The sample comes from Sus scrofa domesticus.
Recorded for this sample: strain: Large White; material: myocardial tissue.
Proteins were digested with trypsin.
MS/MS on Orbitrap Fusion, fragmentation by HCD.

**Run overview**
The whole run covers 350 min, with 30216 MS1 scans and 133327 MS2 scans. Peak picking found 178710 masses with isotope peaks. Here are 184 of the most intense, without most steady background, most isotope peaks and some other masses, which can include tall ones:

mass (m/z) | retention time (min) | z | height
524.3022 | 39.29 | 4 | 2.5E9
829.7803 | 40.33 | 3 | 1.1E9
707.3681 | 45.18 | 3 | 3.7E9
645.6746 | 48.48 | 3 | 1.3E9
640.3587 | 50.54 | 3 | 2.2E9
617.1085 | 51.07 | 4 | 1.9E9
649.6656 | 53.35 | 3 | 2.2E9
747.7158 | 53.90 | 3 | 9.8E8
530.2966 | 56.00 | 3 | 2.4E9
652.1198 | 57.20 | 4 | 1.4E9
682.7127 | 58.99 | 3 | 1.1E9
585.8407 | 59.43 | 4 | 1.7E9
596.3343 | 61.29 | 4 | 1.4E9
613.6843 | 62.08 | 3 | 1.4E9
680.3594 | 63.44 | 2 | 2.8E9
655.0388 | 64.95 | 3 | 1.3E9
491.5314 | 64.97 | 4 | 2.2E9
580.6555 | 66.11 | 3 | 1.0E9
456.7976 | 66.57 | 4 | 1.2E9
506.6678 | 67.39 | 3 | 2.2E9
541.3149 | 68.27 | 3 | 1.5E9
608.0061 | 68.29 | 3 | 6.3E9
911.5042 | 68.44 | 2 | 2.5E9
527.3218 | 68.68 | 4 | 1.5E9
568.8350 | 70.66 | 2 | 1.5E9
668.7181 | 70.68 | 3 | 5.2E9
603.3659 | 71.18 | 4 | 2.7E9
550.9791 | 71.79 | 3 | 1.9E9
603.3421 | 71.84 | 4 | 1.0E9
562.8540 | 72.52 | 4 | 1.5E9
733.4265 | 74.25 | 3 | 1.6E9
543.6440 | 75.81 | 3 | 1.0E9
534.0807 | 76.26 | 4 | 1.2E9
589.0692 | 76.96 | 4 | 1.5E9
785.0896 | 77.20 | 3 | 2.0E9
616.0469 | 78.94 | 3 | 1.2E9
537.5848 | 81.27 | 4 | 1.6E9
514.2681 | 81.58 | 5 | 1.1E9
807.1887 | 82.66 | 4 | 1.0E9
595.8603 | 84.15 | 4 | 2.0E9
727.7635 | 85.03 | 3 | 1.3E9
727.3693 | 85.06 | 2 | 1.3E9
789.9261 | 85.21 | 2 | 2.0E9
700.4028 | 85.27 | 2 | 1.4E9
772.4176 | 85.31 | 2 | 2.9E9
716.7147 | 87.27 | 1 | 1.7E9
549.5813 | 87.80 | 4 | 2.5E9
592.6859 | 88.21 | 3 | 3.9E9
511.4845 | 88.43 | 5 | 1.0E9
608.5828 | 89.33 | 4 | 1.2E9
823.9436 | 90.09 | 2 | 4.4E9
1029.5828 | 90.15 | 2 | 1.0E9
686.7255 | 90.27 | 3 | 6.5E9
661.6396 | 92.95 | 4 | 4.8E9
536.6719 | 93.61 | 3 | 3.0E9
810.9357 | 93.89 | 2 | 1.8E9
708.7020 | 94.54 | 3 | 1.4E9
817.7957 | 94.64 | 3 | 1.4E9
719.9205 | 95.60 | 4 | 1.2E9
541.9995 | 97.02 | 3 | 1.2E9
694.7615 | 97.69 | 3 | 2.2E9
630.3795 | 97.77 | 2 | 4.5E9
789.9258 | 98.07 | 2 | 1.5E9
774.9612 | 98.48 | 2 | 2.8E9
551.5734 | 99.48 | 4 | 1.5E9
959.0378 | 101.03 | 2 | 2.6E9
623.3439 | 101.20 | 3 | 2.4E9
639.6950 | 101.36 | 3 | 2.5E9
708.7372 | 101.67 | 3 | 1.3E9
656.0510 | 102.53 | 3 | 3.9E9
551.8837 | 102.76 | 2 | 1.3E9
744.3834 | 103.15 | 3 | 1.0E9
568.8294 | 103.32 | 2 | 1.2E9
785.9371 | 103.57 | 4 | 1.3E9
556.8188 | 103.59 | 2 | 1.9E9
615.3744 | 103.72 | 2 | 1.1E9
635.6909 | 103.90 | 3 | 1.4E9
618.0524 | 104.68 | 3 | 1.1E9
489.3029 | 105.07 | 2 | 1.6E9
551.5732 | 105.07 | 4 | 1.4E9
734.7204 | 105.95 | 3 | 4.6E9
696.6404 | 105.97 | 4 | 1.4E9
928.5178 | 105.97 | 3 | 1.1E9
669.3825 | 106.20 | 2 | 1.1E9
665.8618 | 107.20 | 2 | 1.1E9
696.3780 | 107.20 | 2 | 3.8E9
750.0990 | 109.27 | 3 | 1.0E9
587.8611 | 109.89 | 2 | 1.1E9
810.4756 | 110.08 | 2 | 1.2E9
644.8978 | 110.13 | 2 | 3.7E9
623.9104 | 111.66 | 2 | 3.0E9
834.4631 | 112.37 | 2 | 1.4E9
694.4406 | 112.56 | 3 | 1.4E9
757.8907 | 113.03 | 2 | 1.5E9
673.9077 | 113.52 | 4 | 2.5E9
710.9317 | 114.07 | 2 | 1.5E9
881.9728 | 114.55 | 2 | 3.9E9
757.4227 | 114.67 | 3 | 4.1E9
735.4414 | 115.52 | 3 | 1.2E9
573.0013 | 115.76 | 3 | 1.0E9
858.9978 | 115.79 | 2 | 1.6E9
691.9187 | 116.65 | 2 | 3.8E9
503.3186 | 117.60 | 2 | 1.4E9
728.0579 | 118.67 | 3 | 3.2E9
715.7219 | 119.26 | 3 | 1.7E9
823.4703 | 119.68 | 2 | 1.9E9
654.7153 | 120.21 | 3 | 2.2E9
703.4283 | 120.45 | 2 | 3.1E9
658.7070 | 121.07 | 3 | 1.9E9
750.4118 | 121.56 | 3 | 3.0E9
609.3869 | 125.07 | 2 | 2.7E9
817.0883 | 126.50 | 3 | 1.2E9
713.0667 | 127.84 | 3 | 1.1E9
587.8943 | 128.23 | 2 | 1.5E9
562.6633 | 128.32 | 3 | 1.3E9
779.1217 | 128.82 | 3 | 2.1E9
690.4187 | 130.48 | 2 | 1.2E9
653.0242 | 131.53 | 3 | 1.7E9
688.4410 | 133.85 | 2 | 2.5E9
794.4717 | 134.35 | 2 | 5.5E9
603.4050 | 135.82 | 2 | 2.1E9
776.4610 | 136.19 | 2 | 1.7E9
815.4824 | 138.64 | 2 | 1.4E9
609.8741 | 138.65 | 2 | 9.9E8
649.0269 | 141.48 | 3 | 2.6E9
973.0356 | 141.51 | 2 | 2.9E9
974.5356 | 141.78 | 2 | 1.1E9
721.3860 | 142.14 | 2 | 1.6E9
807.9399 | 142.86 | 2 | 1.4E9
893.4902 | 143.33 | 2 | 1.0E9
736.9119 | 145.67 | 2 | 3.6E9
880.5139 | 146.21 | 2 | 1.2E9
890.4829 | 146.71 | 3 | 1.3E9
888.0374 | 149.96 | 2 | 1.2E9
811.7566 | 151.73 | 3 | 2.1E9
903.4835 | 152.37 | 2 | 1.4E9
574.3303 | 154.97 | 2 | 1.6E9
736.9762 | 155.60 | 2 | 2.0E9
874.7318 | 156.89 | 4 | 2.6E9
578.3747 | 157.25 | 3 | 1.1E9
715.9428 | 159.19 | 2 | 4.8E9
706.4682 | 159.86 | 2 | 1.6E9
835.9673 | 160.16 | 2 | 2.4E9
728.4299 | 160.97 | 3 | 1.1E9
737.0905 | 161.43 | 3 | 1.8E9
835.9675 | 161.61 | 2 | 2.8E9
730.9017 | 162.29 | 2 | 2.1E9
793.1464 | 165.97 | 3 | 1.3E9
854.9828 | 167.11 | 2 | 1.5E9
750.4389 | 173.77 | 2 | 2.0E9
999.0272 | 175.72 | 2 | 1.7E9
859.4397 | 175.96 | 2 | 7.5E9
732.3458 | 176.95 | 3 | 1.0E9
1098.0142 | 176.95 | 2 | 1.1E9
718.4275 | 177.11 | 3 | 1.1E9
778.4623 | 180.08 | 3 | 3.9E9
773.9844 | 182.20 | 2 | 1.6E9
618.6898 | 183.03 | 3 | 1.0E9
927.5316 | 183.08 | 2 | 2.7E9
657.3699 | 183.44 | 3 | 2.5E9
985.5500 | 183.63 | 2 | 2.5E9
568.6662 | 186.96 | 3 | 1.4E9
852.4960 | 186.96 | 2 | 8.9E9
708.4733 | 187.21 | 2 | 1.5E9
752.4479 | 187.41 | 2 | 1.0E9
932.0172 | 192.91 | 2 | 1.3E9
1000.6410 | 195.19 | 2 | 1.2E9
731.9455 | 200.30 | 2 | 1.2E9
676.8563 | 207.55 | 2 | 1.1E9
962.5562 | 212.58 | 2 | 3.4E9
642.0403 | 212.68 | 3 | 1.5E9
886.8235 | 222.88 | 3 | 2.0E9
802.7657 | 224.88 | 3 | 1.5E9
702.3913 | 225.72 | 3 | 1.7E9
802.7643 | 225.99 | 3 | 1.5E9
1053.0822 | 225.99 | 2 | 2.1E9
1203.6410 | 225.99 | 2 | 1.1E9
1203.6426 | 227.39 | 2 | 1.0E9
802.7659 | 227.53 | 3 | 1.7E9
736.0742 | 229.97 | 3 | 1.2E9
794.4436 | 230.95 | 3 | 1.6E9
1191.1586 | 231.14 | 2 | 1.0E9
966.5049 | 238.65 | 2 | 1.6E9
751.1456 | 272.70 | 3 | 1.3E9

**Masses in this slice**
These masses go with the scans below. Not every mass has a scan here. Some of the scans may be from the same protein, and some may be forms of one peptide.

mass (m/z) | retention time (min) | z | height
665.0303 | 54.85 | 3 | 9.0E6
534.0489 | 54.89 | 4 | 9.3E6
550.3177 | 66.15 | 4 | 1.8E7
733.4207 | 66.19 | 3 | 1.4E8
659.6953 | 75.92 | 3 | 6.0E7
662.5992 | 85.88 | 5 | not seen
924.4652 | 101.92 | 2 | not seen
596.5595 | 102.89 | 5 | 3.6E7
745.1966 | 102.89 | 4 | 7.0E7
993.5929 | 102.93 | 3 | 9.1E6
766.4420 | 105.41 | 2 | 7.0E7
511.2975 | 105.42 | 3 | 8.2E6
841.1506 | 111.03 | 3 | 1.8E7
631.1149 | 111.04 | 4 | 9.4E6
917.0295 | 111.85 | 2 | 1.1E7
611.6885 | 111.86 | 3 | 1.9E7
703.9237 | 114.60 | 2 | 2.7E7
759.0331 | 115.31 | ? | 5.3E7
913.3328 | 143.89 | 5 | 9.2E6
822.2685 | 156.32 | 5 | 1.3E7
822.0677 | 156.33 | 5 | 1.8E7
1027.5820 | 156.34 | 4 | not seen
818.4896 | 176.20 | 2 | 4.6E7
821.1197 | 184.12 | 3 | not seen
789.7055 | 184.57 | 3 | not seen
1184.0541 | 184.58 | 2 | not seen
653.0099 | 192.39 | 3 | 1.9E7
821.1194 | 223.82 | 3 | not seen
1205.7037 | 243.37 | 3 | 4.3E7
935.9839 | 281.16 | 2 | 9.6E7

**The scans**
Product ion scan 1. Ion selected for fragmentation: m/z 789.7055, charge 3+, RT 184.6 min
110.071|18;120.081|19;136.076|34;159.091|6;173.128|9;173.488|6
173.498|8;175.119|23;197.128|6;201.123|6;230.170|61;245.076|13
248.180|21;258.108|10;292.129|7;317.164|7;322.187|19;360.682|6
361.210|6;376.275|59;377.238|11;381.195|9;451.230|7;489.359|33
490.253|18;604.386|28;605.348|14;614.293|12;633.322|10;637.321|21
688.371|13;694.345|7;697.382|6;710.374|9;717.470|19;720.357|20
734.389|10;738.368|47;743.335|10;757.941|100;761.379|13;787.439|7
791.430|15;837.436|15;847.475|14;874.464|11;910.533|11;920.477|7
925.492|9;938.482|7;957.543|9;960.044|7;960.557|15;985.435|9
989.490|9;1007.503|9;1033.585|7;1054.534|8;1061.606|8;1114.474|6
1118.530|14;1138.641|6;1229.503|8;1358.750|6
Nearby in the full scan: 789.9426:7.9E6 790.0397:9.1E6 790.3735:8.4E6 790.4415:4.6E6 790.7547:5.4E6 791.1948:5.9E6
Leading candidate: [TMT6plex]-MEFTVTSLDENQEYEFR
How sure: near certain
Lower-ranked matches: none found
Protein: Titin (A0A8D1CN76)
Fragment matches:
  120.081 imm F
  136.076 imm Y
  175.119 y1
  230.170 tag ion
  322.187 y2
  361.210 b1
  451.230 y3
  490.253 b2
  614.293 y4
  637.321 b3
  710.374 a4
  720.357 b4-H2O
  738.368 b4
  743.335 y5
  837.436 b5
  920.477 b6-H2O
  938.482 b6
  985.435 y7
  1007.503 b7-H2O
  1114.474 y8
  1229.503 y9
Another precursor seems to contribute: [TMT6plex]-M[Oxidation]QQQLDEYQELLDIK[TMT6plex]/3 at m/z 790.09, with y1 376.275, y2 489.359, y3 604.386, b3 633.322, y4 717.470, b4 761.379, b5 874.464, b6 989.490, b7 1118.530

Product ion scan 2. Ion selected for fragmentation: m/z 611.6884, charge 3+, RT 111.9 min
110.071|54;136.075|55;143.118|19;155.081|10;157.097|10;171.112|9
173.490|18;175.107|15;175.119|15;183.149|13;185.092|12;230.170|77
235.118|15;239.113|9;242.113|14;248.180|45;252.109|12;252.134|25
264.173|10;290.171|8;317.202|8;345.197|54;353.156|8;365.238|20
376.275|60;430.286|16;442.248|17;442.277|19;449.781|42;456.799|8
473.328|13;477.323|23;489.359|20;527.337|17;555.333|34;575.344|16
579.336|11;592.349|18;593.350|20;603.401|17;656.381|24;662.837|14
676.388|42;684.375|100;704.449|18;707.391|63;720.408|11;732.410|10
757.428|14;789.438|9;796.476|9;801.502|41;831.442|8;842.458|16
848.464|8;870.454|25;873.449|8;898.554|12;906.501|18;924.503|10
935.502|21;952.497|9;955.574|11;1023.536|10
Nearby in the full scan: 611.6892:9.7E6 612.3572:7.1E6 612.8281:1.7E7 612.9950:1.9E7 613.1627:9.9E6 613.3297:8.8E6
Leading candidate: [TMT6plex]-DPIEPPGPPTNLK[TMT6plex]
How sure: near certain
Lower-ranked matches: none found
Protein: Titin (A0A8D1CN76)
Fragment matches:
  230.170 tag ion
  252.134 internal PPG
  317.202 a1
  345.197 b1
  376.275 y1
  442.248 b2
  449.781 y6^2+
  489.359 y2
  527.337 a3
  555.333 b3
  575.344 y9^2+
  603.401 y3
  656.381 a4
  684.375 b4
  704.449 y4
  801.502 y5
  898.554 y6
  935.502 b7
  955.574 y7
Another precursor seems to contribute: [TMT6plex]-SLYNYIQQDTK[TMT6plex]/3 at m/z 611.00, with b2 430.286, y2 477.323, y3 592.349, b3 593.350, b4 707.391, y4 720.408, y5 848.464, b5 870.454

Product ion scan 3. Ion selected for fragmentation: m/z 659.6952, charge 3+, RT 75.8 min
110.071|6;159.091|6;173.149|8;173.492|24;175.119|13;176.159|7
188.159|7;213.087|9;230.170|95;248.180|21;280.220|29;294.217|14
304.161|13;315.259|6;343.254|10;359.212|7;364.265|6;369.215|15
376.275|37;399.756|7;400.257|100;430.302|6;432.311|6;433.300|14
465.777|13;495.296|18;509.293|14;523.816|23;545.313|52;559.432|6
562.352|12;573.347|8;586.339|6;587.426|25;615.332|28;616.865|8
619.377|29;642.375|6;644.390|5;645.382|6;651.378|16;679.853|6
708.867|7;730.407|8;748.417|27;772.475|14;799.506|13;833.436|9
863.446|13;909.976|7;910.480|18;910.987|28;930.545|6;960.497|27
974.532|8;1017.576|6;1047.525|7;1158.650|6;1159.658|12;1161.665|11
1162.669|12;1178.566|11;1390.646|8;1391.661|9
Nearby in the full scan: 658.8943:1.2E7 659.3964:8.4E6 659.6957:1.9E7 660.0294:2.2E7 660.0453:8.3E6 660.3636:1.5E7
Leading candidate: [TMT6plex]-K[TMT6plex]PDMSPDEGWK[TMT6plex]
How sure: near certain
Lower-ranked matches: none found
Protein: Titin (A0A8D1CN76)
Fragment matches:
  159.091 imm W
  213.087 internal PD
  230.170 tag ion
  294.217 b1^2+
  376.275 y1
  400.257 b3^2+
  465.777 b4^2+
  509.293 b5^2+
  559.432 a1
  562.352 y2
  587.426 b1
  615.332 b7^2+
  619.377 y3
  679.853 b8^2+
  730.407 y4-H2O
  748.417 y4
  799.506 b3
  863.446 y5
  930.545 b4
  960.497 y6
  1017.576 b5
  1047.525 y7
  1178.566 y8
  1390.646 y10
  1391.661 y10 iso1

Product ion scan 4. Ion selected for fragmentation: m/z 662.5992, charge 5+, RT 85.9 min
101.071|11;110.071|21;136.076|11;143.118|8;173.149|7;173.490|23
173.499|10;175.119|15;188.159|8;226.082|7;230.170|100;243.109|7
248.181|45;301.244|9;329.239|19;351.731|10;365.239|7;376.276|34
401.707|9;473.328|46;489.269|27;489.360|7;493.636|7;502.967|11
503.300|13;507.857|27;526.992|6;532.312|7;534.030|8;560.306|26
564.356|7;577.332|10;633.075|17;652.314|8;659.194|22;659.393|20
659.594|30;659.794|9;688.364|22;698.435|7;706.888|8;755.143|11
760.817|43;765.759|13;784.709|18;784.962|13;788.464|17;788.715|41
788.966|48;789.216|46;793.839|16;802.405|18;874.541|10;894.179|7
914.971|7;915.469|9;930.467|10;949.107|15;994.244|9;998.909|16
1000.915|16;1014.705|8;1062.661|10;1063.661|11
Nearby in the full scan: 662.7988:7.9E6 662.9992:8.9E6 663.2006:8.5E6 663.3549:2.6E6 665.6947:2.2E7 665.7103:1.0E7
Leading candidate: [TMT6plex]-VC[Carbamidomethyl]AQNQVGIGRPAELK[TMT6plex]DAIK[TMT6plex]PK[TMT6plex]
How sure: near certain
Lower-ranked matches: none found
Protein: Titin (A0A8D1CN76)
Fragment matches:
  101.071 imm Q
  230.170 tag ion
  301.244 a1
  329.239 b1
  376.276 y1
  473.328 y2
  489.269 b2
  507.857 y5^2+
  532.312 a3
  534.030 y8^3+
  560.306 b3
  633.075 y11^3+
  659.194 prec-NH3^5+
  659.393 prec-NH3^5+ iso1
  659.594 prec-NH3^5+ iso2
  659.794 prec-NH3^5+ iso3
  688.364 b4
  706.888 b11^2+
  760.817 y15^3+
  765.759 b17^3+
  793.839 y16^3+
  802.405 b5
  874.541 y18^3+
  930.467 b6
  949.107 y11^2+
  994.244 y21^3+
  1014.705 y5

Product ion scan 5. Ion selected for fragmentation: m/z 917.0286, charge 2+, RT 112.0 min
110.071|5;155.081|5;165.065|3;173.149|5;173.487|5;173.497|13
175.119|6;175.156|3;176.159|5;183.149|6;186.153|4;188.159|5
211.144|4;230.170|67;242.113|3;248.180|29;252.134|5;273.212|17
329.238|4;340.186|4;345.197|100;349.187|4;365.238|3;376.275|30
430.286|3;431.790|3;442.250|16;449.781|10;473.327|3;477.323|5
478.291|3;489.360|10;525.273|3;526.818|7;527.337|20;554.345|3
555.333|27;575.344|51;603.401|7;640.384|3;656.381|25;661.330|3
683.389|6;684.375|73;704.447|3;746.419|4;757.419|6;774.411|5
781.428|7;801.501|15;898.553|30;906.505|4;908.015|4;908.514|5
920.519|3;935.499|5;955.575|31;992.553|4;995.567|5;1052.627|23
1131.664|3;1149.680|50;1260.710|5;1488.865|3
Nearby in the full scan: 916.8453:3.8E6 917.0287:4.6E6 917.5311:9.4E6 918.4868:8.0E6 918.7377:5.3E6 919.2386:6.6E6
The same neutral mass as scan 2, in a different charge state and at about the same time. Recurring here: scan 2's y2, y3, y4, y5, y6, y6^2+, y7 and y9^2+.
Leading candidate: [TMT6plex]-DPIEPPGPPTNLK[TMT6plex]
How sure: near certain
Lower-ranked matches: none found
Protein: Titin (A0A8D1CN76)
Fragment matches:
  155.081 internal PG
  183.149 internal PI-CO
  211.144 internal PI
  230.170 tag ion
  252.134 internal PPG
  340.186 internal PIE
  345.197 b1
  349.187 internal PPGP
  376.275 y1
  442.250 b2
  449.781 y6^2+
  478.291 y7^2+
  489.360 y2
  526.818 y8^2+
  527.337 a3
  555.333 b3
  575.344 y9^2+
  603.401 y3
  656.381 a4
  684.375 b4
  704.447 y4
  781.428 b5
  801.501 y5
  898.553 y6
  908.015 prec-H2O^2+
  908.514 prec-NH3^2+
  935.499 b7
  955.575 y7
  1052.627 y8
  1131.664 y9-H2O
  1149.680 y9
  1260.710 y10-H2O
  1488.865 y12

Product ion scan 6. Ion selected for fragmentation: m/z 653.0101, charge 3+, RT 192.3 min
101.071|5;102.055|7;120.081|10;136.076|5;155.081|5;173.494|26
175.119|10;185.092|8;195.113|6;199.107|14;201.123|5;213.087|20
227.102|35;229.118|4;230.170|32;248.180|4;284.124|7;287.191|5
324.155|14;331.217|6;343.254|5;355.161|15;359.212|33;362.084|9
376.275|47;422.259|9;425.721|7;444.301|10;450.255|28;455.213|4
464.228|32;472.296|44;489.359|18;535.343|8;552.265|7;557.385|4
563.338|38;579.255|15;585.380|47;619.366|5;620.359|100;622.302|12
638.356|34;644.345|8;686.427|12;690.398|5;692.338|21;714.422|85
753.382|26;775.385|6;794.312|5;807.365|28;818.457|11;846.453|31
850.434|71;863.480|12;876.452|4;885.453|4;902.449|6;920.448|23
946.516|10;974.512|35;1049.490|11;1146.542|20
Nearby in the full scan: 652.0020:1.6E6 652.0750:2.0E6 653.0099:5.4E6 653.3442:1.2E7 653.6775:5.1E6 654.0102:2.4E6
Leading candidate: [TMT6plex]-EILEPPEIDLDASMR
How sure: near certain
Lower-ranked matches: none found
Protein: Titin (A0A8D1CN76)
Fragment matches:
  102.055 imm E
  175.119 y1
  230.170 tag ion
  324.155 internal EPP
  331.217 a1
  359.212 b1
  444.301 a2
  455.213 internal PEID
  464.228 y4
  472.296 b2
  552.265 internal PPEID
  557.385 a3
  579.255 y5
  585.380 b3
  622.302 y11^2+
  686.427 a4
  692.338 y6
  714.422 b4
  807.365 y7
  920.448 y8
  1049.490 y9
  1146.542 y10

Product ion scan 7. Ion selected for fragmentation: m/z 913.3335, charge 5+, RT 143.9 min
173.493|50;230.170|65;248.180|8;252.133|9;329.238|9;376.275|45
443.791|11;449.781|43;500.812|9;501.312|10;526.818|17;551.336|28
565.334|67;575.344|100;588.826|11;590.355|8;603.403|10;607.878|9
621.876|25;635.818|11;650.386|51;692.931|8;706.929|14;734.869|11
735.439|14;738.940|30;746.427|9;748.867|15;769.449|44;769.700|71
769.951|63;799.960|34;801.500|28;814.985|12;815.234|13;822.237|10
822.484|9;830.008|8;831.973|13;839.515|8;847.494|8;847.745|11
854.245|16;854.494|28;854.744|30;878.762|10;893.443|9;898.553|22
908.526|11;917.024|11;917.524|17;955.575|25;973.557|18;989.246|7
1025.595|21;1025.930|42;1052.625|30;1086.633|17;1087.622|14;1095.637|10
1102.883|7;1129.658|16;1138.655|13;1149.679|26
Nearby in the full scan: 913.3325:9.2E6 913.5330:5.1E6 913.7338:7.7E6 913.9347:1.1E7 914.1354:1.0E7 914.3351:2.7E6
Against scan 2, the neutral mass is about 2729.59 Da heavier. Shared peaks include that scan's y1, y3, y5, y6, y6^2+, y7 and y9^2+.
Leading candidate: [TMT6plex]-VK[TMT6plex]AENEIGIGEPSLPSRPVVAK[TMT6plex]DPIEPPGPPTNLK[TMT6plex]
How sure: near certain
Lower-ranked matches: none found
Protein: Titin (A0A8D1CN76)
Fragment matches:
  230.170 tag ion
  252.133 internal PPG
  329.238 b1
  376.275 y1
  443.791 b4^2+
  449.781 y6^2+
  500.812 b5^2+
  501.312 b5^2+ iso1
  526.818 y8^2+
  565.334 b6^2+
  575.344 y9^2+
  603.403 y3
  621.876 b7^2+
  650.386 b8^2+
  706.929 b9^2+
  735.439 b10^2+
  799.960 b11^2+
  801.500 y5
  839.515 internal PVVAK[TMT6plex]D
  898.553 y6
  955.575 y7
  1025.595 b23^3+
  1025.930 b23^3+ iso1
  1052.625 y8
  1095.637 b25^3+
  1129.658 b6
  1138.655 b26^3+
  1149.679 y9

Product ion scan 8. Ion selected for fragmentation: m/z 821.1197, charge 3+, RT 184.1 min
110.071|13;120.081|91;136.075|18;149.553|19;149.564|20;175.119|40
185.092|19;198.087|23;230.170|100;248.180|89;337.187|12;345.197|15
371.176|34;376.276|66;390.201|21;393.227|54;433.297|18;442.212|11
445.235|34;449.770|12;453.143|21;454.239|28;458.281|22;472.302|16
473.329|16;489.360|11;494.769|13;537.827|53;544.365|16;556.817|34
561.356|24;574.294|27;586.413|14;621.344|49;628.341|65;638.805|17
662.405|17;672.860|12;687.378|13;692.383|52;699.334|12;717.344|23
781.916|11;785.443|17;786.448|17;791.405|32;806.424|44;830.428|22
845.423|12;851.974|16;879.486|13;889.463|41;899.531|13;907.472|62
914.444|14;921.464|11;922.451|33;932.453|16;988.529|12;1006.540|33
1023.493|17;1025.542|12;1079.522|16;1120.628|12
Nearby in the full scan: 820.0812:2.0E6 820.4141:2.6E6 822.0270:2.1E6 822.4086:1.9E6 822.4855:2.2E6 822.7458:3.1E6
Leading candidate: [TMT6plex]-RGQVDLVDTMAFLVIPNSTR
How sure: very likely
Lower-ranked matches: none found
Protein: Titin (A0A8D1CN76)
Fragment matches:
  120.081 imm F
  175.119 y1
  230.170 tag ion
  393.227 b5^2+
  449.770 b6^2+
  556.817 b8^2+
  574.294 y5
  672.860 b10^2+
  687.378 y6
  781.916 b12^2+
  785.443 b5
  786.448 y7
  899.531 y8

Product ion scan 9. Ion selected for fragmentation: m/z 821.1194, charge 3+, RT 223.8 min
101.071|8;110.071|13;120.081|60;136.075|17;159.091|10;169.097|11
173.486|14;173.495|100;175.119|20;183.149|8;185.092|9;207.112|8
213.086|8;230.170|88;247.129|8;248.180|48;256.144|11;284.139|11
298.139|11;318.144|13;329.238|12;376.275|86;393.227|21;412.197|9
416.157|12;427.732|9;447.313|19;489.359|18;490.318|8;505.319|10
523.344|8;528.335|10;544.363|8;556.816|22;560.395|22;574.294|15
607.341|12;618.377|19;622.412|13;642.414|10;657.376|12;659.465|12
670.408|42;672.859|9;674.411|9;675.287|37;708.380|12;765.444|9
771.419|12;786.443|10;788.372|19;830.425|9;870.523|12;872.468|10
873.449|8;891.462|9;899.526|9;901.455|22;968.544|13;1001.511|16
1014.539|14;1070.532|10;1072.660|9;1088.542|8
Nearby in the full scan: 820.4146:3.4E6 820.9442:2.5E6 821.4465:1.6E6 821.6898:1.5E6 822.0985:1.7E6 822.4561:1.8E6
The same precursor as scan 8, but 40 min later. Shared peaks include scan 8's b5^2+, b8^2+, b10^2+, y1, y5, y7 and y8.
Leading candidate: [TMT6plex]-RGQVDLVDTMAFLVIPNSTR
How sure: near certain
Lower-ranked matches: none found
Protein: Titin (A0A8D1CN76)
Fragment matches:
  101.071 imm Q
  120.081 imm F
  175.119 y1
  230.170 tag ion
  393.227 b5^2+
  556.816 b8^2+
  574.294 y5
  607.341 b9^2+
  672.859 b10^2+
  708.380 b11^2+
  786.443 y7
  899.526 y8
  1001.511 y18-NH3^2+
Another precursor seems to contribute: [TMT6plex]-ANIENTESFTLLIIPEC[Carbamidomethyl]NR/3 at m/z 821.76, with b3 528.335, b4 657.376, y5 675.287, b5 771.419, y6 788.372, b6 872.468, y7 901.455, y8 1014.539, b8 1088.542

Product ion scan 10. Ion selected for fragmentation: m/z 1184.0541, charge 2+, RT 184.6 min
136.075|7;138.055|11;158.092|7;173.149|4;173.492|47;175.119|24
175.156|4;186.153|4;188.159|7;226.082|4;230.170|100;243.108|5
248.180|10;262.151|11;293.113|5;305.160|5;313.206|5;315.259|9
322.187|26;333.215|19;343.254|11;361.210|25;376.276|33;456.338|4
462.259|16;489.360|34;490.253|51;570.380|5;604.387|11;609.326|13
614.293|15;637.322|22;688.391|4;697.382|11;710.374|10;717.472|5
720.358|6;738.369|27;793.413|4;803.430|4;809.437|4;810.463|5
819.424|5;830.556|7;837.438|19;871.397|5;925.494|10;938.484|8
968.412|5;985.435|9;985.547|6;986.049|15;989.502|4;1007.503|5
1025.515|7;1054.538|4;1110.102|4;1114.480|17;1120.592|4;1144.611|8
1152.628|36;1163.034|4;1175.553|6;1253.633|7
Same neutral mass as scan 1, at another charge and at about the same time. Shared peaks include scan 1's b4, b5, b6, y1, y2, y4, y7 and y8.
Leading candidate: [TMT6plex]-MEFTVTSLDENQEYEFR
How sure: near certain
Lower-ranked matches: none found
Protein: Titin (A0A8D1CN76)
Fragment matches:
  136.075 imm Y
  158.092 y1-NH3
  175.119 y1
  230.170 tag ion
  243.108 internal NQ
  293.113 internal EY
  305.160 y2-NH3
  322.187 y2
  333.215 a1
  361.210 b1
  462.259 a2
  490.253 b2
  609.326 a3
  614.293 y4
  637.322 b3
  710.374 a4
  720.358 b4-H2O
  738.369 b4
  809.437 a5
  819.424 b5-H2O
  837.438 b5
  871.397 y6
  938.484 b6
  968.412 y7-NH3
  985.435 y7
  1007.503 b7-H2O
  1025.515 b7
  1114.480 y8
  1120.592 b8-H2O
  1253.633 b9

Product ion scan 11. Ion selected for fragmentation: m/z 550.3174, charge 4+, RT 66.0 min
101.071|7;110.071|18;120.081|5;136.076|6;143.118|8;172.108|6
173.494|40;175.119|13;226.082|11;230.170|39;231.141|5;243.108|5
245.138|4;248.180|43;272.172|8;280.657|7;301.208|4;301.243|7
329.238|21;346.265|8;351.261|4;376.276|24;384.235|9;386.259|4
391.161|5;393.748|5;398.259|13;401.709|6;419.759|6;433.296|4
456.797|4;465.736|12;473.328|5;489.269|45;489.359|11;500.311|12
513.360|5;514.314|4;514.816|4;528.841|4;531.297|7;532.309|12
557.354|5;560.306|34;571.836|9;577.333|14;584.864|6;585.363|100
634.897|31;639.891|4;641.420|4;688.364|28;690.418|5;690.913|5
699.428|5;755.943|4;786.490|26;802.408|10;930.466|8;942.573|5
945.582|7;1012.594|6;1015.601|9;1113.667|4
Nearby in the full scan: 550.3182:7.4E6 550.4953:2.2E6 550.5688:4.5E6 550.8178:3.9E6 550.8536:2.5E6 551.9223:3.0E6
Compared with scan 4, this peptide measures about 1110.72 Da lighter. Recurring here: that scan's b1, b2, b3, b4, b5, b6 and y1. Shifted by that mass, divided by the ion's charge: that scan's y11^2+ to 393.748 (y5^2+ here).
Leading candidate: [TMT6plex]-VC[Carbamidomethyl]AQNQVGIGRPAELK[TMT6plex]
How sure: near certain
Lower-ranked matches: none found
Protein: Titin (A0A8D1CN76)
Fragment matches:
  101.071 imm Q
  230.170 tag ion
  243.108 internal QN
  301.243 a1
  329.238 b1
  376.276 y1
  384.235 internal GIGR
  393.748 y5^2+
  489.269 b2
  489.359 y2
  500.311 y7^2+
  532.309 a3
  560.306 b3
  585.363 y9^2+
  634.897 y10^2+
  688.364 b4
  690.418 y11-NH3^2+
  755.943 y12^2+
  786.490 y5
  802.408 b5
  930.466 b6

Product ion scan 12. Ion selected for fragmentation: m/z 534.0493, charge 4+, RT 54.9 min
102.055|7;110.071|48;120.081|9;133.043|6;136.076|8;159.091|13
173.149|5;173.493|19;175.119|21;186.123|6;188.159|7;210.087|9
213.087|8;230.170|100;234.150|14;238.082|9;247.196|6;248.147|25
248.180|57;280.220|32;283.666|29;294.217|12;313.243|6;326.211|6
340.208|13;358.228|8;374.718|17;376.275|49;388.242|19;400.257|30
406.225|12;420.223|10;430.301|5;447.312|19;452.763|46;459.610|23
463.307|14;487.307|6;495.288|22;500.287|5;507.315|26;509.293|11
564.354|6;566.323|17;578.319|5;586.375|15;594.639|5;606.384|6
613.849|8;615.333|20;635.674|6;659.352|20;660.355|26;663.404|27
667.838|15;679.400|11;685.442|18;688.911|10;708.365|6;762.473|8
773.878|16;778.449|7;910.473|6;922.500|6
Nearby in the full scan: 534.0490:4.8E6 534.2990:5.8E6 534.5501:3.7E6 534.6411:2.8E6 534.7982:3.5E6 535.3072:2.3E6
Compared with scan 3, the neutral mass is about 156.10 Da heavier. The peaks in common include scan 3's b1^2+, b3^2+, b5^2+ and b7^2+.
Leading candidate: [TMT6plex]-K[TMT6plex]PDMSPDEGWK[TMT6plex]R
How sure: near certain
Lower-ranked matches: none found
Protein: Titin (A0A8D1CN76)
Fragment matches:
  102.055 imm E
  159.091 imm W
  175.119 y1
  230.170 tag ion
  294.217 b1^2+
  388.242 y4^2+
  400.257 b3^2+
  452.763 y5^2+
  500.287 b5-H2O^2+
  509.293 b5^2+
  615.333 b7^2+
  667.838 y9^2+
  708.365 b9^2+
  773.878 y11^2+

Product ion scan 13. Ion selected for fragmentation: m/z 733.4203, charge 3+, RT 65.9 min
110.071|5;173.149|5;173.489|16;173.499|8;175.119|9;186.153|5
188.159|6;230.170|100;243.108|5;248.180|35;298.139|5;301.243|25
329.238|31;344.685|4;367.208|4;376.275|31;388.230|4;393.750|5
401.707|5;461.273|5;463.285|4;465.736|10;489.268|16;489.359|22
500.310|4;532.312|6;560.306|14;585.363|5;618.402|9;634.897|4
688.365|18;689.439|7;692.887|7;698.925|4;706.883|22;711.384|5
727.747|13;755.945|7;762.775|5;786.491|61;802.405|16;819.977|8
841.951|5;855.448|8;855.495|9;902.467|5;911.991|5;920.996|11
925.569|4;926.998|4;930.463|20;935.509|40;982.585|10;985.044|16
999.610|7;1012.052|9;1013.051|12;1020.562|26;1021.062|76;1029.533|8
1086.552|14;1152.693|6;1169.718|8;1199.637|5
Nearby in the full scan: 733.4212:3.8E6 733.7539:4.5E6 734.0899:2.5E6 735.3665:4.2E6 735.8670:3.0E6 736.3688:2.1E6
Same neutral mass as scan 11, at another charge and at about the same time. The peaks in common include that scan's y1, y2, y5, y5^2+, y7^2+, y9^2+, y10^2+ and y12^2+.
Leading candidate: [TMT6plex]-VC[Carbamidomethyl]AQNQVGIGRPAELK[TMT6plex]
How sure: near certain
Lower-ranked matches: none found
Protein: Titin (A0A8D1CN76)
Fragment matches:
  230.170 tag ion
  243.108 internal QN
  298.139 internal PAE
  301.243 a1
  329.238 b1
  376.275 y1
  393.750 y5^2+
  461.273 a2
  463.285 y6-NH3^2+
  489.268 b2
  489.359 y2
  500.310 y7^2+
  532.312 a3
  560.306 b3
  585.363 y9^2+
  618.402 y3
  634.897 y10^2+
  688.365 b4
  689.439 y4
  698.925 y11^2+
  706.883 b11^2+
  727.747 prec-NH3^3+
  755.945 y12^2+
  786.491 y5
  802.405 b5
  819.977 y13^2+
  855.448 b14^2+
  855.495 y14^2+
  902.467 a6
  911.991 b15^2+
  925.569 y6-NH3
  926.998 y15-NH3^2+
  930.463 b6
  935.509 y15^2+
  982.585 y7-NH3
  999.610 y7
  1029.533 b7
  1086.552 b8
  1152.693 y9-NH3
  1169.718 y9
  1199.637 b9

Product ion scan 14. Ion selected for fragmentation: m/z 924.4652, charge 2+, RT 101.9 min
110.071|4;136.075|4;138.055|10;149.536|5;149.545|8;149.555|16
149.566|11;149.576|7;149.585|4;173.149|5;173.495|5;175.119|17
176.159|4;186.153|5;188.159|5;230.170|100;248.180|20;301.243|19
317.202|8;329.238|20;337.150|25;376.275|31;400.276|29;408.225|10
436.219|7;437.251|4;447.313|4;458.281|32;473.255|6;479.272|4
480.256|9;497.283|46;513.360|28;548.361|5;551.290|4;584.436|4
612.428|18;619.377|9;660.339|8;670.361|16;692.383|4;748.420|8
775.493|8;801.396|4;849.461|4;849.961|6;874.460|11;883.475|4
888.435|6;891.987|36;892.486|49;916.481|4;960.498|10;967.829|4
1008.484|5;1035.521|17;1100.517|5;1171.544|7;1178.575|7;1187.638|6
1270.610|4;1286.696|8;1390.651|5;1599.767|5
Compared with scan 3, this peptide measures about 129.15 Da lighter. Recurring here: scan 3's y1, y3, y4, y6, y8 and y10. Moved by the same mass: scan 3's b1 to 458.281, b3 to 670.361, b4 to 801.396, b5 to 888.435.
Leading candidate: [TMT6plex]-K[Succinyl]PDMSPDEGWK[TMT6plex]
How sure: very likely
Lower-ranked matches: none found
Protein: Titin (A0A8D1CN76)
Fragment matches:
  230.170 tag ion
  376.275 y1
  458.281 b1
  619.377 y3
  670.361 b3
  748.420 y4
  801.396 b4
  888.435 b5
  960.498 y6
  1100.517 b7
  1178.575 y8
  1390.651 y10

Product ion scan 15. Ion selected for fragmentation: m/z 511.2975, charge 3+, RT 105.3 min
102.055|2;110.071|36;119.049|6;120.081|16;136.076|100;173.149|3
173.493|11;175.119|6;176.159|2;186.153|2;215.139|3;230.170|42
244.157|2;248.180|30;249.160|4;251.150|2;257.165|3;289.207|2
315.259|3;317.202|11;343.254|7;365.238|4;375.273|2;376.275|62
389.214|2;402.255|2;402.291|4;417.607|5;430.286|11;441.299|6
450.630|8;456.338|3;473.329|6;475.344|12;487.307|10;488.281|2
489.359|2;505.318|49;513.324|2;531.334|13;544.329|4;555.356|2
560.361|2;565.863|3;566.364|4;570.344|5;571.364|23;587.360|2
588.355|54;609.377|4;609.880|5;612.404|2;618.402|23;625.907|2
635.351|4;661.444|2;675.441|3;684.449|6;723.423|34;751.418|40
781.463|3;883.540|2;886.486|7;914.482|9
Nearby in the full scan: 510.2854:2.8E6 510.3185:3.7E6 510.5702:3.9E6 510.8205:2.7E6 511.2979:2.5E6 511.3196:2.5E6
Leading candidate: [TMT6plex]-SITGYYLEK[TMT6plex]
How sure: near certain
Lower-ranked matches: none found
Protein: Titin (A0A8D1CN76)
Fragment matches:
  102.055 imm E
  136.076 imm Y
  215.139 internal IT
  230.170 tag ion
  244.157 y2-H2O^2+
  289.207 a1
  317.202 b1
  376.275 y1
  402.291 a2
  430.286 b2
  487.307 y2-H2O
  505.318 y2
  513.324 b3-H2O
  531.334 b3
  560.361 a4
  570.344 b4-H2O
  588.355 b4
  618.402 y3
  723.423 a5
  751.418 b5
  781.463 y4
  886.486 a6
  914.482 b6

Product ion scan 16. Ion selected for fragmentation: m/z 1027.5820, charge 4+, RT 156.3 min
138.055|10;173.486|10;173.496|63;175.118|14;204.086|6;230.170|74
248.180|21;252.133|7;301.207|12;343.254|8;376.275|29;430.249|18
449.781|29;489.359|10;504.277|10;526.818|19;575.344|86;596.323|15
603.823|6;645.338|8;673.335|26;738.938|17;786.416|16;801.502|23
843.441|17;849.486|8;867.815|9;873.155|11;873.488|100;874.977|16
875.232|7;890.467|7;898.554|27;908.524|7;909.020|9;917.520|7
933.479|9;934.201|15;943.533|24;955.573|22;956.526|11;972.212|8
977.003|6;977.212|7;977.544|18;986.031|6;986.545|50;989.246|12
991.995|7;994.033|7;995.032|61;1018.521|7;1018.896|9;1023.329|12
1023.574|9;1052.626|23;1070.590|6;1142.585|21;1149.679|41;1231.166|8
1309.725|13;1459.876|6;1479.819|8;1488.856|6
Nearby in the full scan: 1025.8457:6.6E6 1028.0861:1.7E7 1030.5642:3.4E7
Leading candidate: [TMT6plex]-AENEIGIGEPSLPSRPVVAK[TMT6plex]DPIEPPGPPTNLK[TMT6plex] isolated at M+1
How sure: near certain
Lower-ranked matches: none found
Protein: Titin (A0A8D1CN76)
Fragment matches:
  230.170 tag ion
  252.133 internal PPG
  301.207 b1
  376.275 y1
  430.249 b2
  449.781 y6^2+
  489.359 y2
  526.818 y8^2+
  575.344 y9^2+
  645.338 a4
  673.335 b4
  786.416 b5
  801.502 y5
  843.441 b6
  873.488 b21^3+
  890.467 b15^2+
  898.554 y6
  943.533 b23^3+
  955.573 y7
  956.526 b7
  986.545 b24^3+
  1018.896 b25^3+
  1052.626 y8
  1142.585 b9
  1149.679 y9
  1309.725 b21^2+
  1488.856 y12

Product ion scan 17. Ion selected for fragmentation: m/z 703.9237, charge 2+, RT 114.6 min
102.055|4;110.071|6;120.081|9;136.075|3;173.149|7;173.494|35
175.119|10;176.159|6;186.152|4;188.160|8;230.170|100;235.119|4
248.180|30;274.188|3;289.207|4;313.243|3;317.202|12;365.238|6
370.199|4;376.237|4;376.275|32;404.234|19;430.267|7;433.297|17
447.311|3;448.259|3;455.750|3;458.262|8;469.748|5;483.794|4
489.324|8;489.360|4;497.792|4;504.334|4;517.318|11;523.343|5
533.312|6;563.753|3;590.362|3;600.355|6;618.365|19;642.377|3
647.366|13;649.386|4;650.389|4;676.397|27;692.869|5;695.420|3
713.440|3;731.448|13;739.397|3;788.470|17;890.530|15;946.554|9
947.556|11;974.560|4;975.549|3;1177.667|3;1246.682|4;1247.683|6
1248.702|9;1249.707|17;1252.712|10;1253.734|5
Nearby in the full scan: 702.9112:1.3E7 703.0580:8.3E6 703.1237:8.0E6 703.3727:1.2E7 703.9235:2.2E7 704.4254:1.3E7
Leading candidate: [TMT6plex]-SSITLGWGK[TMT6plex]
How sure: near certain
Lower-ranked matches: none found
Protein: Titin (A0A8D1CN76)
Fragment matches:
  230.170 tag ion
  289.207 a1
  317.202 b1
  376.237 a2
  376.275 y1
  404.234 b2
  433.297 y2
  489.324 a3
  517.318 b3
  600.355 b4-H2O
  618.365 b4
  676.397 y4
  713.440 b5-H2O
  731.448 b5
  788.470 b6
  890.530 y6

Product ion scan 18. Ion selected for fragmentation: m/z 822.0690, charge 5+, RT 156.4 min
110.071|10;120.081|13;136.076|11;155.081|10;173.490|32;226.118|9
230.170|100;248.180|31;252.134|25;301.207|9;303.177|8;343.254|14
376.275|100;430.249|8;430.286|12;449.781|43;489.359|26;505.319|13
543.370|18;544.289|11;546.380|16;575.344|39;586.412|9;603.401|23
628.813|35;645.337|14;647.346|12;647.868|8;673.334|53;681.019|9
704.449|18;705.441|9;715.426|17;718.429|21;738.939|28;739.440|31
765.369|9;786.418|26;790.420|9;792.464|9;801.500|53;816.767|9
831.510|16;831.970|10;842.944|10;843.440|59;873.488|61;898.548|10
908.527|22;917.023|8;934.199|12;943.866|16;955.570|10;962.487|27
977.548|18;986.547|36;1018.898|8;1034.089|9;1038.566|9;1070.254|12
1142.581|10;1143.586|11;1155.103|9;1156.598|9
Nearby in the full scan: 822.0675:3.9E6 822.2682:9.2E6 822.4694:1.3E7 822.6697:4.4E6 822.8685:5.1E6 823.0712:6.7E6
Relative to scan 7, this peptide measures about 456.32 Da lighter. Shared peaks include that scan's y1, y3, y5, y6, y6^2+, y7 and y9^2+. Moved by the same mass, divided by the ion's charge: that scan's b6 to 673.334 (b4 here), b23^3+ to 873.488 (b21^3+ here), b26^3+ to 986.547 (b24^3+ here).
Leading candidate: [TMT6plex]-AENEIGIGEPSLPSRPVVAK[TMT6plex]DPIEPPGPPTNLK[TMT6plex]
How sure: near certain
Lower-ranked matches: none found
Protein: Titin (A0A8D1CN76)
Fragment matches:
  155.081 internal PG
  230.170 tag ion
  252.134 internal PPG
  301.207 b1
  376.275 y1
  430.249 b2
  449.781 y6^2+
  489.359 y2
  544.289 b3
  575.344 y9^2+
  603.401 y3
  645.337 a4
  673.334 b4
  704.449 y4
  786.418 b5
  801.500 y5
  843.440 b6
  873.488 b21^3+
  898.548 y6
  955.570 y7
  986.547 b24^3+
  1018.898 b25^3+
  1070.254 b27^3+
  1142.581 b9
  1143.586 b9 iso1

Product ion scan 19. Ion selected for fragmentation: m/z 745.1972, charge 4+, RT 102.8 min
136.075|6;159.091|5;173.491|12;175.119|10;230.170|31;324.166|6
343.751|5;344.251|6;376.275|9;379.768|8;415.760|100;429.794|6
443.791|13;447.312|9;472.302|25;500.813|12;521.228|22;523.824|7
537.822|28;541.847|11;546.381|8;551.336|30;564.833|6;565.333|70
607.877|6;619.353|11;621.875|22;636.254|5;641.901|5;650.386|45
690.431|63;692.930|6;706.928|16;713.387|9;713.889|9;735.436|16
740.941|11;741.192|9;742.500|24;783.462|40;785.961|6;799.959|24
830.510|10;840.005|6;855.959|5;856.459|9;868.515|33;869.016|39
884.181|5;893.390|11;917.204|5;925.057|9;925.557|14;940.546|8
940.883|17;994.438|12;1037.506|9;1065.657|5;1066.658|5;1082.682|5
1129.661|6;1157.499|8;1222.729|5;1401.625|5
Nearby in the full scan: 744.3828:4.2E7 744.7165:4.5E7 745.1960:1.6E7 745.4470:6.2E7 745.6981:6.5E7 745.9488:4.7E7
Against scan 7, the neutral mass is about 1584.87 Da lighter. Shared peaks include scan 7's b6, b6^2+, b7^2+, b8^2+, b9^2+, b10^2+, b11^2+ and y1.
Leading candidate: [TMT6plex]-VK[TMT6plex]AENEIGIGEPSLPSRPVVAK[TMT6plex]
How sure: near certain
Lower-ranked matches: none found
Protein: Titin (A0A8D1CN76)
Fragment matches:
  230.170 tag ion
  343.751 b2^2+
  376.275 y1
  443.791 b4^2+
  447.312 y2
  500.813 b5^2+
  541.847 y8^2+
  546.381 y3
  565.333 b6^2+
  621.875 b7^2+
  641.901 y10^2+
  650.386 b8^2+
  690.431 y11^2+
  706.928 b9^2+
  735.436 b10^2+
  740.941 prec-NH3^4+
  741.192 prec-NH3^4+ iso1
  742.500 y5
  783.462 y13^2+
  799.959 b11^2+
  840.005 y14^2+
  868.515 y15^2+
  869.016 y15^2+ iso1
  925.057 y16^2+
  925.557 y16^2+ iso1
  1065.657 y8-NH3
  1066.658 y8-NH3 iso1
  1082.682 y8
  1129.661 b6
Another precursor seems to contribute: [TMT6plex]-K[TMT6plex]GADIMYTGTVDC[Carbamidomethyl]WR/3 at m/z 744.38, with y1 175.119, y3 521.228, y4 636.254, b4 830.510, y7 893.390, y8 994.438, y9 1157.499, y11 1401.625

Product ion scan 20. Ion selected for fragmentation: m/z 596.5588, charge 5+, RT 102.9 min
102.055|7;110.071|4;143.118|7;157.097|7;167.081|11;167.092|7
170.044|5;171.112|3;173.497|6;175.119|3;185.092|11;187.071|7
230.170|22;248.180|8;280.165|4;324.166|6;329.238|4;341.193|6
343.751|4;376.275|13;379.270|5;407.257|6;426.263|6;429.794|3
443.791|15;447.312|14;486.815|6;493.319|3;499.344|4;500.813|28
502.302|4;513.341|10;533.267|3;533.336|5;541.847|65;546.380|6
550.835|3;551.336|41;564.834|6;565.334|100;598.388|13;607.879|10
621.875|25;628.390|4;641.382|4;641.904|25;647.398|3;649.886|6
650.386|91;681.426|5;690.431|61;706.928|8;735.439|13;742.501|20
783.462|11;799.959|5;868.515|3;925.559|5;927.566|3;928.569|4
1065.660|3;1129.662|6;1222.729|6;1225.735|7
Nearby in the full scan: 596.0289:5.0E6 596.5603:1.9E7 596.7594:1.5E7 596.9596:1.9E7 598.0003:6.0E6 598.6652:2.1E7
Leading candidate: [TMT6plex]-VK[TMT6plex]AENEIGIGEPSLPSRPVVAK[TMT6plex] isolated at M+1
How sure: near certain
Lower-ranked matches: none found
Protein: Titin (A0A8D1CN76)
Fragment matches:
  102.055 imm E
  143.118 internal IG-CO
  157.097 internal PS-CO
  167.081 internal PS-H2O
  171.112 internal IG
  185.092 internal PS
  187.071 internal GE
  230.170 tag ion
  329.238 b1
  341.193 internal PSR
  343.751 b2^2+
  376.275 y1
  379.270 b3^2+
  443.791 b4^2+
  447.312 y2
  493.319 y7^2+
  500.813 b5^2+
  533.336 y8-NH3^2+
  541.847 y8^2+
  546.380 y3
  565.334 b6^2+
  598.388 y9^2+
  621.875 b7^2+
  641.382 b8-H2O^2+
  641.904 y10^2+
  650.386 b8^2+
  681.426 y11-H2O^2+
  690.431 y11^2+
  706.928 b9^2+
  735.439 b10^2+
  742.501 y5
  783.462 y13^2+
  799.959 b11^2+
  868.515 y15^2+
  1065.660 y8-NH3
  1129.662 b6

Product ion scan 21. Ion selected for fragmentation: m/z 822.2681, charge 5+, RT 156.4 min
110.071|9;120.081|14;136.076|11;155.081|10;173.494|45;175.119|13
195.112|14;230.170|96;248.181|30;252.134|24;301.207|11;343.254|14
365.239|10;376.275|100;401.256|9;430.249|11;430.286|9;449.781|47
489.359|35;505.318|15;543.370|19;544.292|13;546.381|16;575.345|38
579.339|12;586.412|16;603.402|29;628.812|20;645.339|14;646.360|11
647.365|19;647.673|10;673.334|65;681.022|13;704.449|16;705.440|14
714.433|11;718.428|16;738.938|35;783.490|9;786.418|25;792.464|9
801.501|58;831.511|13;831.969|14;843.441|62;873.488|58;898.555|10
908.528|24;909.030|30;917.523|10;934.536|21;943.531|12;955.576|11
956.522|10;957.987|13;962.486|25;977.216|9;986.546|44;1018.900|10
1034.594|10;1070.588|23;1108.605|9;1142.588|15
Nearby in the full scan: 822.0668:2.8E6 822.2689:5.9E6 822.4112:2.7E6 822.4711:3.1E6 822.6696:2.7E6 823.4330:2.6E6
Leading candidate: [TMT6plex]-AENEIGIGEPSLPSRPVVAK[TMT6plex]DPIEPPGPPTNLK[TMT6plex] isolated at M+1
How sure: near certain
Lower-ranked matches: none found
Protein: Titin (A0A8D1CN76)
Fragment matches:
  155.081 internal PG
  195.112 internal PP
  230.170 tag ion
  252.134 internal PPG
  301.207 b1
  376.275 y1
  401.256 y5^2+
  430.249 b2
  449.781 y6^2+
  489.359 y2
  544.292 b3
  575.345 y9^2+
  603.402 y3
  645.339 a4
  673.334 b4
  704.449 y4
  783.490 y5-H2O
  786.418 b5
  801.501 y5
  843.441 b6
  873.488 b21^3+
  898.555 y6
  943.531 b23^3+
  955.576 y7
  956.522 b7
  986.546 b24^3+
  1018.900 b25^3+
  1142.588 b9

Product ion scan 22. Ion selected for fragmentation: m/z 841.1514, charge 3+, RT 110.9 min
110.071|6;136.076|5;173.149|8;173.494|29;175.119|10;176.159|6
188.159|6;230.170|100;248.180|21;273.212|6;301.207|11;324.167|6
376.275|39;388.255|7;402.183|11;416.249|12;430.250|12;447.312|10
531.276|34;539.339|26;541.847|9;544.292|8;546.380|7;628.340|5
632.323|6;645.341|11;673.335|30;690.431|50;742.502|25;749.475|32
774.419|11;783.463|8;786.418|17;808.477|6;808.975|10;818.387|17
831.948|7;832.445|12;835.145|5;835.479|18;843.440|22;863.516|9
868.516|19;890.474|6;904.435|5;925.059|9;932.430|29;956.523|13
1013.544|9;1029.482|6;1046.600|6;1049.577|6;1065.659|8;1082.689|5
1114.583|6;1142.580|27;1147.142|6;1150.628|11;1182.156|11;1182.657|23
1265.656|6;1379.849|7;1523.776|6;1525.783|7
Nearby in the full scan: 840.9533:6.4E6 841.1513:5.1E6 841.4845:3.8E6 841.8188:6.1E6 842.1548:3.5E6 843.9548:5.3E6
Compared with scan 19, the neutral mass is about 456.33 Da lighter. The peaks in common include scan 19's y3, y5, y8, y8^2+, y11^2+, y13^2+, y15^2+ and y16^2+. Shifted by that mass: that scan's b6 to 673.335 (b4 here).
Leading candidate: [TMT6plex]-AENEIGIGEPSLPSRPVVAK[TMT6plex]
How sure: near certain
Lower-ranked matches: none found
Protein: Titin (A0A8D1CN76)
Fragment matches:
  230.170 tag ion
  273.212 a1
  301.207 b1
  376.275 y1
  430.250 b2
  447.312 y2
  541.847 y8^2+
  544.292 b3
  546.380 y3
  645.341 a4
  673.335 b4
  690.431 y11^2+
  742.502 y5
  783.463 y13^2+
  786.418 b5
  835.145 prec-H2O^3+
  835.479 prec-NH3^3+
  843.440 b6
  868.516 y15^2+
  890.474 b15^2+
  925.059 y16^2+
  956.523 b7
  1013.544 b8
  1046.600 y18^2+
  1065.659 y8-NH3
  1082.689 y8
  1142.580 b9
  1379.849 y11
Another precursor seems to contribute: [TMT6plex]-WDTGENPIYK[TMT6plex]/2 at m/z 840.95, with b2 531.276, y2 539.339, b3 632.323, y4 749.475, b5 818.387, y5 863.516, b6 932.430, b7 1029.482, y7 1049.577, y8 1150.628, y9 1265.656

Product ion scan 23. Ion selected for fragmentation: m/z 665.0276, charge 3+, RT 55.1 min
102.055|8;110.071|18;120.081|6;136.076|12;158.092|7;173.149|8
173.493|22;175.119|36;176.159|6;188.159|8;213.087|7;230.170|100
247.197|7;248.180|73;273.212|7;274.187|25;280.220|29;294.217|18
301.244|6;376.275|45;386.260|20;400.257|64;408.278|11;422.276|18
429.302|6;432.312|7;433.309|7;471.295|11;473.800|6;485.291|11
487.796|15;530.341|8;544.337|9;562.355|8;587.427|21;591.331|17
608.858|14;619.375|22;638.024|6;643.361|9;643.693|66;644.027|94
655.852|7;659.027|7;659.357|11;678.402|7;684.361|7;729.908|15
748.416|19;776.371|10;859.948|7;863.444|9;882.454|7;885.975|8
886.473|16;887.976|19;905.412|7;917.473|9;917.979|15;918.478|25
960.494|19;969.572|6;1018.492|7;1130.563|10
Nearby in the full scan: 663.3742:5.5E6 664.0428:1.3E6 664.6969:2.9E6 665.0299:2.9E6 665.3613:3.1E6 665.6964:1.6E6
Against scan 3, the neutral mass is about 16.00 Da heavier. The peaks in common include scan 3's b1^2+, b3^2+, y1, y2, y3, y4, y5 and y6.
Leading candidate: [TMT6plex]-K[TMT6plex]PDM[Oxidation]SPDEGWK[TMT6plex]
How sure: near certain
Lower-ranked matches: none found
Protein: Titin (A0A8D1CN76)
Fragment matches:
  102.055 imm E
  230.170 tag ion
  294.217 b1^2+
  376.275 y1
  400.257 b3^2+
  562.355 y2
  587.427 b1
  619.375 y3
  643.693 prec-CH4SO^3+
  644.027 prec-CH4SO^3+ iso1
  659.027 prec-H2O^3+
  659.357 prec-NH3^3+
  748.416 y4
  863.444 y5
  960.494 y6
  969.572 b5-CH4SO
  1130.563 y8-CH4SO

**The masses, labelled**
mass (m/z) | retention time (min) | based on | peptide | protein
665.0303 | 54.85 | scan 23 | [TMT6plex]-K[TMT6plex]PDM[Oxidation]SPDEGWK[TMT6plex] | Titin (A0A8D1CN76)
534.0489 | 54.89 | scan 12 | [TMT6plex]-K[TMT6plex]PDMSPDEGWK[TMT6plex]R | Titin (A0A8D1CN76)
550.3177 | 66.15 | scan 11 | [TMT6plex]-VC[Carbamidomethyl]AQNQVGIGRPAELK[TMT6plex] | Titin (A0A8D1CN76)
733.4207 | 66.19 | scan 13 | [TMT6plex]-VC[Carbamidomethyl]AQNQVGIGRPAELK[TMT6plex] | Titin (A0A8D1CN76)
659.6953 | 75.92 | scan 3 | [TMT6plex]-K[TMT6plex]PDMSPDEGWK[TMT6plex] | Titin (A0A8D1CN76)
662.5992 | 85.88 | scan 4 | [TMT6plex]-VC[Carbamidomethyl]AQNQVGIGRPAELK[TMT6plex]DAIK[TMT6plex]PK[TMT6plex] | Titin (A0A8D1CN76)
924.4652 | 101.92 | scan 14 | [TMT6plex]-K[Succinyl]PDMSPDEGWK[TMT6plex] | Titin (A0A8D1CN76)
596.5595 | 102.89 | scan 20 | [TMT6plex]-VK[TMT6plex]AENEIGIGEPSLPSRPVVAK[TMT6plex] isolated at M+1 | Titin (A0A8D1CN76)
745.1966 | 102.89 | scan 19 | [TMT6plex]-VK[TMT6plex]AENEIGIGEPSLPSRPVVAK[TMT6plex] | Titin (A0A8D1CN76)
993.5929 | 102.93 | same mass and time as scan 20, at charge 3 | [TMT6plex]-VK[TMT6plex]AENEIGIGEPSLPSRPVVAK[TMT6plex] isolated at M+1 | Titin (A0A8D1CN76)
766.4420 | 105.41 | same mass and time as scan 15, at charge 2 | [TMT6plex]-SITGYYLEK[TMT6plex] | Titin (A0A8D1CN76)
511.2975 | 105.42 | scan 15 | [TMT6plex]-SITGYYLEK[TMT6plex] | Titin (A0A8D1CN76)
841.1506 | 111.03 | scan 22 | [TMT6plex]-AENEIGIGEPSLPSRPVVAK[TMT6plex] | Titin (A0A8D1CN76)
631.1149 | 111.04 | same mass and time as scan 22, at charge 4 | [TMT6plex]-AENEIGIGEPSLPSRPVVAK[TMT6plex] | Titin (A0A8D1CN76)
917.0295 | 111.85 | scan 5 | [TMT6plex]-DPIEPPGPPTNLK[TMT6plex] | Titin (A0A8D1CN76)
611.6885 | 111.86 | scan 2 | [TMT6plex]-DPIEPPGPPTNLK[TMT6plex] | Titin (A0A8D1CN76)
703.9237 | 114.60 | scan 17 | [TMT6plex]-SSITLGWGK[TMT6plex] | Titin (A0A8D1CN76)
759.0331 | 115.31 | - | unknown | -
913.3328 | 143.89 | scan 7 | [TMT6plex]-VK[TMT6plex]AENEIGIGEPSLPSRPVVAK[TMT6plex]DPIEPPGPPTNLK[TMT6plex] | Titin (A0A8D1CN76)
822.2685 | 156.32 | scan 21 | [TMT6plex]-AENEIGIGEPSLPSRPVVAK[TMT6plex]DPIEPPGPPTNLK[TMT6plex] isolated at M+1 | Titin (A0A8D1CN76)
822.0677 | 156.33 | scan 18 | [TMT6plex]-AENEIGIGEPSLPSRPVVAK[TMT6plex]DPIEPPGPPTNLK[TMT6plex] | Titin (A0A8D1CN76)
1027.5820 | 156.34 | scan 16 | [TMT6plex]-AENEIGIGEPSLPSRPVVAK[TMT6plex]DPIEPPGPPTNLK[TMT6plex] isolated at M+1 | Titin (A0A8D1CN76)
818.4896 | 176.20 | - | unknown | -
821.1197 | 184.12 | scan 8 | [TMT6plex]-RGQVDLVDTMAFLVIPNSTR | Titin (A0A8D1CN76)
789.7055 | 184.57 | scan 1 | [TMT6plex]-MEFTVTSLDENQEYEFR | Titin (A0A8D1CN76)
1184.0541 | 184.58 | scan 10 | [TMT6plex]-MEFTVTSLDENQEYEFR | Titin (A0A8D1CN76)
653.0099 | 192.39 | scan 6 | [TMT6plex]-EILEPPEIDLDASMR | Titin (A0A8D1CN76)
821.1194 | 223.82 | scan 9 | [TMT6plex]-RGQVDLVDTMAFLVIPNSTR | Titin (A0A8D1CN76)
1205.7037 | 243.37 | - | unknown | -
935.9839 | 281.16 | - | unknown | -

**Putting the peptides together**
- Scans 1, 2, 3, 4, 5, 6, 7, 8, 9, 10, 11, 12, 13, 14, 15, 16, 17, 18, 19, 20, 21, 22 and 23: 14 peptides of Titin (A0A8D1CN76). These scans cover residues 12023-12031, 12067-12101, 12108-12116, 12136-12147, 12157-12210 and 12248-12267 of its 27023 residues.